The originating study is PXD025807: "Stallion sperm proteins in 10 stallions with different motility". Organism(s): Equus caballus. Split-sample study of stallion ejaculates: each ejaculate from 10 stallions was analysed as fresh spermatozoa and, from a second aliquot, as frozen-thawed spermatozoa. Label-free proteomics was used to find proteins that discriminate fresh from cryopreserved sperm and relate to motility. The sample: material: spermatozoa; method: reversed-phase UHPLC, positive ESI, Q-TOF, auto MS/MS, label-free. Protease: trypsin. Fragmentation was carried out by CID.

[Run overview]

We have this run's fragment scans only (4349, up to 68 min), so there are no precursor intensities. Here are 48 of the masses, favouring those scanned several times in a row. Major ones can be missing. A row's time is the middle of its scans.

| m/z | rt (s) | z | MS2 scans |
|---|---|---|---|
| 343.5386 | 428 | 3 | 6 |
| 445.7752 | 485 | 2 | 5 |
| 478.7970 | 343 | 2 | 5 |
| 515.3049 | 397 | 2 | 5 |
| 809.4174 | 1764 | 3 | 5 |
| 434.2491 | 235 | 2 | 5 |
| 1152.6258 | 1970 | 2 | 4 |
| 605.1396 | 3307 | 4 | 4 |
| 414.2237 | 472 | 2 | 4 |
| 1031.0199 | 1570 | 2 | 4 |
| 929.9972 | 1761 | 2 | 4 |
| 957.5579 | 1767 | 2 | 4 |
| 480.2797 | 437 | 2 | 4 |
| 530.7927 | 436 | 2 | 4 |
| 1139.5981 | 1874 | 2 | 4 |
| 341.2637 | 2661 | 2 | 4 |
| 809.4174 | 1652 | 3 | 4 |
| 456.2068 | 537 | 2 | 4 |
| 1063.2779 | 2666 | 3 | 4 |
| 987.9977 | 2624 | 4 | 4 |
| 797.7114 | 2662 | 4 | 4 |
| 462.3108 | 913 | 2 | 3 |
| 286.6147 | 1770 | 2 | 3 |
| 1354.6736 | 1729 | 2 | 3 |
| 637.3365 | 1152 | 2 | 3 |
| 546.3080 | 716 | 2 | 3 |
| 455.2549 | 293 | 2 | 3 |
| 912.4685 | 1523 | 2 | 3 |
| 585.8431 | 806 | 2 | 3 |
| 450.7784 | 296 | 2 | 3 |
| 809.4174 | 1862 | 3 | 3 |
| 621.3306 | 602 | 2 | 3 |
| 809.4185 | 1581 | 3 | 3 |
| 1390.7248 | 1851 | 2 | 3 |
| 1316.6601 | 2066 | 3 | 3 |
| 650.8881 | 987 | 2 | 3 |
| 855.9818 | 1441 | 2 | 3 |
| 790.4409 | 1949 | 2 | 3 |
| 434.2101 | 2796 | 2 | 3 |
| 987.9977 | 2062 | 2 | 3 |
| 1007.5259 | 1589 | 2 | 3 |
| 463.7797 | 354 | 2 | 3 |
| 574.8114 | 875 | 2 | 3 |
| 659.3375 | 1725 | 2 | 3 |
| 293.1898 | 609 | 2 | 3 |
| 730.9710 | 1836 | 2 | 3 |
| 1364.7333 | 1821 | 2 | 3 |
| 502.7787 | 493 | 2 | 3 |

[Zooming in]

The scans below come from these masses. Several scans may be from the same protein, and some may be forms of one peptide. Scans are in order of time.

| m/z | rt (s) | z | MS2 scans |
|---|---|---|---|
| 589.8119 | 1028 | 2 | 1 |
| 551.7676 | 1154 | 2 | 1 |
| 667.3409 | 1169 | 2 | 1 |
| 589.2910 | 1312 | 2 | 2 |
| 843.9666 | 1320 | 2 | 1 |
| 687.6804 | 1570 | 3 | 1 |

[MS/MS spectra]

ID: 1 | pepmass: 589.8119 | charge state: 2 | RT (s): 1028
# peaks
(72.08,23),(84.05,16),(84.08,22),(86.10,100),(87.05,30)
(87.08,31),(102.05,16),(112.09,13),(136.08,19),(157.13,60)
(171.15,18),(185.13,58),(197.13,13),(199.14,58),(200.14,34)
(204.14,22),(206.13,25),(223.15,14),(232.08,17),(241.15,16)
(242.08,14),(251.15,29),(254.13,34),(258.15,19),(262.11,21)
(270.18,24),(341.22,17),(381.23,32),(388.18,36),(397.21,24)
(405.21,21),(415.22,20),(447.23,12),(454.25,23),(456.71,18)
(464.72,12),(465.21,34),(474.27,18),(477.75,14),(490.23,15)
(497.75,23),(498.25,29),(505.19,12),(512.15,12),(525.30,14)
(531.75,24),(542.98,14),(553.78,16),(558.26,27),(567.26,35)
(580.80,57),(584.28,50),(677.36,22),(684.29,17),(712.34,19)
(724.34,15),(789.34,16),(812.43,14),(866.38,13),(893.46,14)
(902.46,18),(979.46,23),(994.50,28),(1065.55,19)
Marked peaks:
y2 +GK	204.14
y7	893.46
y7++	447.23
y8 +T	994.50
y8++	497.75
y9 +A	1065.55
b2 +LA	185.13
b4 +TE	415.22
b7 +IHF	812.43
b4-H2O	397.21
a2	157.13
imm. K-NH3	84.08
imm. L/I	86.10
imm. Y	136.08
First choice: LATEIHFYGK (0.98)
Protein: Sugar phosphate phosphatase (ARMT1, F6UY34)

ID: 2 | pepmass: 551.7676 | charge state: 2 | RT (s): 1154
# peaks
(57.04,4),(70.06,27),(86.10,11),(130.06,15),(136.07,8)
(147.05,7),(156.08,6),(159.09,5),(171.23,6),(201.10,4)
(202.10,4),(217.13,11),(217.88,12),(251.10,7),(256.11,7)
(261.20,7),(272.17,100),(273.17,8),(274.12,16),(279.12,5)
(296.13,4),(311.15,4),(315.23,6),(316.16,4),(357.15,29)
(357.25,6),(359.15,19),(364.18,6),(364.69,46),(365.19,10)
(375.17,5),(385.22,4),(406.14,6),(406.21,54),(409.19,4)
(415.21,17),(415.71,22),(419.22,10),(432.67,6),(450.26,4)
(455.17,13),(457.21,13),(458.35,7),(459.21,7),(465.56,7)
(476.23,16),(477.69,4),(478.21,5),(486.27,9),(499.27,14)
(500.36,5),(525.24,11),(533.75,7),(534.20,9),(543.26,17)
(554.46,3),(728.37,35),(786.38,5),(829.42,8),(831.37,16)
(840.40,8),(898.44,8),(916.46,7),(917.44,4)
Marked peaks:
y2 +PR	272.17
y5++ +PFD	316.16
y6 +P	728.37
y6++	364.69
y7 +T	829.42
y7++	415.21
y8 +S	916.46
b2 +WS	274.12
b3 +T	375.17
b7	831.37
y7-H2O++	406.21
y8-H2O	898.44
b2-H2O	256.11
b3-H2O	357.15
p-NH3++	543.26
int PPFD	457.21
imm. P	70.06
imm. W	159.09
First choice: WSTPPFDPR (0.98)
Protein: Cytochrome c oxidase subunit 6B2 (GARIN5B, A0A3Q2IBE6)

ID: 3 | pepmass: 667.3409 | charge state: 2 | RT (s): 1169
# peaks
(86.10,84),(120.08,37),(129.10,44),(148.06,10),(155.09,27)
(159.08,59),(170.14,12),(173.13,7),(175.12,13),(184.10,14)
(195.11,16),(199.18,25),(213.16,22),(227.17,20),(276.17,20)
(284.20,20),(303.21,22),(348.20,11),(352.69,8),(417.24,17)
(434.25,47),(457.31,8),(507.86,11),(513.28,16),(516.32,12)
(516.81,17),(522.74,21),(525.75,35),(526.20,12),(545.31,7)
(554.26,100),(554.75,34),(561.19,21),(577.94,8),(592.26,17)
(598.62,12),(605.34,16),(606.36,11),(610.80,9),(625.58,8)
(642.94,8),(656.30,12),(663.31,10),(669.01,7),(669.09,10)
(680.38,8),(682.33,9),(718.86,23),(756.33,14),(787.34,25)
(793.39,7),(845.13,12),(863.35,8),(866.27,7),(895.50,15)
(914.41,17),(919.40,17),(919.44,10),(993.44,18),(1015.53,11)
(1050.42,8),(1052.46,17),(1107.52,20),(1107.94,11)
Marked peaks:
y1 +R	175.12
y2 +K	303.21
y3 +M	434.25
y6 +MDI	793.39
y8++ +PC(+57.02)	525.75
y9 +G	1107.52
y9++	554.26
y10++ +L	610.80
b2 +LL	227.17
b3 +G	284.20
b7	787.34
a2	199.18
imm. L/I	86.10
First choice: LLGPC(+57.02)MDIMKR (0.99)
Protein: cAMP-dependent protein kinase type II-alpha regulatory subunit (PRKAR2A, A0A3Q2GUY5)

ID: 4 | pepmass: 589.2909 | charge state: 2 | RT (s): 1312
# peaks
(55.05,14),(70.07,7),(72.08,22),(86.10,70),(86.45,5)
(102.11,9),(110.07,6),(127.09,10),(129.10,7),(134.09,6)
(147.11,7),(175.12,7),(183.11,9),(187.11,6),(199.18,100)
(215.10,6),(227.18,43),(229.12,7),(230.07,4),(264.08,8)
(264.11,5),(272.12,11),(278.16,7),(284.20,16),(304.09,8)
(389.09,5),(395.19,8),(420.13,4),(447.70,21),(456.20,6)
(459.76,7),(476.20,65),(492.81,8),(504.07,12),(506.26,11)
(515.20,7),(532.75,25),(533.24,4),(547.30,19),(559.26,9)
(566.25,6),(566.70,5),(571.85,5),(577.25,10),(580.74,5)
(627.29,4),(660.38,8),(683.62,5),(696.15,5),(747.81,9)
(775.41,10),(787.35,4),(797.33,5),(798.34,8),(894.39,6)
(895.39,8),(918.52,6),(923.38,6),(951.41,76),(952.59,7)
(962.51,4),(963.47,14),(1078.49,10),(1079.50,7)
Compared with scan 3, this peptide measures about 156.10 Da lighter. Recurring here: scan 3's b2, b3 and b7. Moved by the same mass, divided by the ion's charge: scan 3's y2 to 147.11 (y1 here), y3 to 278.16 (y2 here), y8++ to 447.70 (y7++ here), y9 to 951.41 (y8 here), y9++ to 476.20 (y8++ here).
Marked peaks:
y1 +K	147.11
y2 +M	278.16
y4 +DI	506.26
y6 +C(+57.02)M	797.33
y7 +P	894.39
y7++	447.70
y8 +G	951.41
y8++	476.20
y9++ +L	532.75
b2 +LL	227.18
b3 +G	284.20
b7	787.35
a2	199.18
int DI	229.12
imm. L/I	86.10
First choice: LLGPC(+57.02)MDIMK (0.99)
Protein: cAMP-dependent protein kinase type II-alpha regulatory subunit (PRKAR2A, A0A3Q2GUY5)

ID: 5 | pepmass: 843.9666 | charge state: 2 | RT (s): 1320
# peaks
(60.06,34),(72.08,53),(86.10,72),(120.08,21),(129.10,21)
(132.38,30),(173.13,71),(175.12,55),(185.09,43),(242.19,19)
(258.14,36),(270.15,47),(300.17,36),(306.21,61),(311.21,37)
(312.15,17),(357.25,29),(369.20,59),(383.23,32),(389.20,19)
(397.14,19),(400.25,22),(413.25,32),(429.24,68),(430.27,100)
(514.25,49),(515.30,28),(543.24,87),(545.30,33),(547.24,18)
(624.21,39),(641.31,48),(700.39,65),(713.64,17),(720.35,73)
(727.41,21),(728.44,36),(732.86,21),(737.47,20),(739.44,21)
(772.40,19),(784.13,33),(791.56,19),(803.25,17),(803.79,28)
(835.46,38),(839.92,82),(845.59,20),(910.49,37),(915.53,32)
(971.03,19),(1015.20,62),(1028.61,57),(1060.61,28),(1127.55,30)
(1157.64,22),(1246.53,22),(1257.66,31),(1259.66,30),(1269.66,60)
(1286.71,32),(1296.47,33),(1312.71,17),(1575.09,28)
Marked peaks:
y1 +R	175.12
y4 +VGV	430.27
y5 +D	545.30
y8 +KEI	915.53
y9 +L	1028.61
y10 +E	1157.64
y11 +E	1286.71
y12++ +I	700.39
b7	772.40
b11	1257.66
y4-NH3	413.25
y11-NH3	1269.66
b3-H2O	270.15
b4-H2O	383.23
b6-H2O	641.31
a2	173.13
p-NH3++	835.46
imm. V	72.08
imm. L/I	86.10
First choice: LSSIEELKEIDVGVR (0.99)
Protein: Pyruvate dehydrogenase E1 component subunit alpha (PDHA2, A0A5F5PZG6)

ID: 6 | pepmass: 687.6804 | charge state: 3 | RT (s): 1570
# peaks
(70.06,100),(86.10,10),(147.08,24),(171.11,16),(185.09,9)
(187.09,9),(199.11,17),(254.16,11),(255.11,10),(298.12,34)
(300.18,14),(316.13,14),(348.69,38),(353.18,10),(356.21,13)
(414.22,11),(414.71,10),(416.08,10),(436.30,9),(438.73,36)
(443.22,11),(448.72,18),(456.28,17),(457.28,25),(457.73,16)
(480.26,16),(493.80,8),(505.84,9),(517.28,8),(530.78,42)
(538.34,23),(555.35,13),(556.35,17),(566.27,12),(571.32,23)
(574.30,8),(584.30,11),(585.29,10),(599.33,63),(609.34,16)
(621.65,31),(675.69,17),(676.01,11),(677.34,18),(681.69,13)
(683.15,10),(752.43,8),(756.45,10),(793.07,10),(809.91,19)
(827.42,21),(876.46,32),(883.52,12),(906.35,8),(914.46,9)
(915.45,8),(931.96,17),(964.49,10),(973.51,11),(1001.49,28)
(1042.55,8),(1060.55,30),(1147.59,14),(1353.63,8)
Marked peaks:
y3 +FWK	480.26
y7	876.46
y7++	438.73
y9 +PS	1060.55
y9++	530.78
y10 +S	1147.59
y10++	574.30
b2 +RP	254.16
b5 +TPF	599.33
b6++ +P	348.69
b7 +M	827.42
b8 +S	914.46
b8++	457.73
b9 +S	1001.49
b13++	677.34
y9-H2O	1042.55
b8-H2O++	448.72
b11-H2O++	584.30
int PT-CO	171.11
int SP	185.09
int PT	199.11
int PMS	316.13
int PSPA	353.18
imm. P	70.06
imm. L/I	86.10
First choice: RPTPFPMSSPSPALDFWK (0.99)
Protein: Chromosome 5 C1orf56 homolog (A0A9L0SLJ4)

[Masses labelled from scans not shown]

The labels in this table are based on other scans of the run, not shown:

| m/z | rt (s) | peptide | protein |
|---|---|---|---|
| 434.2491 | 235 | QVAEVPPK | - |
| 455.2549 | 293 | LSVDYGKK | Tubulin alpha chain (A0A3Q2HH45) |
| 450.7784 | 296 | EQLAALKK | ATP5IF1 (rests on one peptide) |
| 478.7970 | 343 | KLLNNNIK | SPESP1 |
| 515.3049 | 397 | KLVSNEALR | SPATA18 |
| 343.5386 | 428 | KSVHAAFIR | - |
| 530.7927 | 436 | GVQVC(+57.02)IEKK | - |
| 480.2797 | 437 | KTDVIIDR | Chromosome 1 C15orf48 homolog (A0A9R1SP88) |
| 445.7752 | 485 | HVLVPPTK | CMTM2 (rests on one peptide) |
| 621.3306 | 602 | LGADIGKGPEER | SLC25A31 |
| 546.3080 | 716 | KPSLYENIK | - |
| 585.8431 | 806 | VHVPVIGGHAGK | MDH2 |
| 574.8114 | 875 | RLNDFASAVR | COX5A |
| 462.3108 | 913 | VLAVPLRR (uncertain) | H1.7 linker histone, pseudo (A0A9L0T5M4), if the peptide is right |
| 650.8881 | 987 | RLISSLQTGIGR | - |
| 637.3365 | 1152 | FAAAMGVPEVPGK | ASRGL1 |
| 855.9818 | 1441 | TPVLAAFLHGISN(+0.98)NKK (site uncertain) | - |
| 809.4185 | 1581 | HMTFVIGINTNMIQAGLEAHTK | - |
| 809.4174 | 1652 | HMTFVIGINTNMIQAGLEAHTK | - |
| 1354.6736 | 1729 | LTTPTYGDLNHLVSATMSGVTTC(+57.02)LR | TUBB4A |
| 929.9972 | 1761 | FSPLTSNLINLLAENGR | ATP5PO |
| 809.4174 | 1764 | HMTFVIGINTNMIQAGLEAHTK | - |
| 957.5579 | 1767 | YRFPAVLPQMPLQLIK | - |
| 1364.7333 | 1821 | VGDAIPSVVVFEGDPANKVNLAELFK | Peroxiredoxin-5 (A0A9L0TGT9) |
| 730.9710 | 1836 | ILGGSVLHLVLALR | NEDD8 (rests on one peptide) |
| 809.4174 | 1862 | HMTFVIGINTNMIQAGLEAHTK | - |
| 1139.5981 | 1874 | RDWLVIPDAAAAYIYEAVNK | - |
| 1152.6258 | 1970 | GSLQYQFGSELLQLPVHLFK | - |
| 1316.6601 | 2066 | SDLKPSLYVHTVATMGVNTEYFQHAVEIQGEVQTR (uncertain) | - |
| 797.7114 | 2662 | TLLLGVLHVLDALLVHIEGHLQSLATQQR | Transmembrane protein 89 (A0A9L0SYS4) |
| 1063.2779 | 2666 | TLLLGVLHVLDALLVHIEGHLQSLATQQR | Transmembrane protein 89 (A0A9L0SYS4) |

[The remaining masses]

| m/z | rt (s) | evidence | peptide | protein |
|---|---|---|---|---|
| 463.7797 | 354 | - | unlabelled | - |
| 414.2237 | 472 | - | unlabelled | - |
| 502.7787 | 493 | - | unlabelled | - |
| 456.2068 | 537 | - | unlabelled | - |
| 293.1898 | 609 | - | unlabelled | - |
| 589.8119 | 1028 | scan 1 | LATEIHFYGK | ARMT1 |
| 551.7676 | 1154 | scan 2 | WSTPPFDPR | GARIN5B |
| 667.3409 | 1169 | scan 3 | LLGPC(+57.02)MDIMKR | PRKAR2A |
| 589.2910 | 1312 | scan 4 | LLGPC(+57.02)MDIMK | PRKAR2A |
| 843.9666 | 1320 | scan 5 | LSSIEELKEIDVGVR | PDHA2 |
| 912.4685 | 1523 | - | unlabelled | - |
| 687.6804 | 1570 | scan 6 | RPTPFPMSSPSPALDFWK | Chromosome 5 C1orf56 homolog (A0A9L0SLJ4) |
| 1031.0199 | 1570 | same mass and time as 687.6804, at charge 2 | RPTPFPMSSPSPALDFWK | Chromosome 5 C1orf56 homolog (A0A9L0SLJ4) |
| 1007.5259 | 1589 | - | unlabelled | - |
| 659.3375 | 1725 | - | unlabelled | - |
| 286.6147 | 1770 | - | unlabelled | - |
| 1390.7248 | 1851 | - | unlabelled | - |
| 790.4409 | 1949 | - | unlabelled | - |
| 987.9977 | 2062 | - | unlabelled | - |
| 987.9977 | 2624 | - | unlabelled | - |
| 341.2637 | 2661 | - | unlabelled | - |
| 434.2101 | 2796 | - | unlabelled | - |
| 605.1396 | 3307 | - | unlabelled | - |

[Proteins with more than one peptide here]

- Scans 3 and 4: 2 peptides of cAMP-dependent protein kinase type II-alpha regulatory subunit (PRKAR2A, A0A3Q2GUY5). These scans cover residues 376-386 of its 410 residues.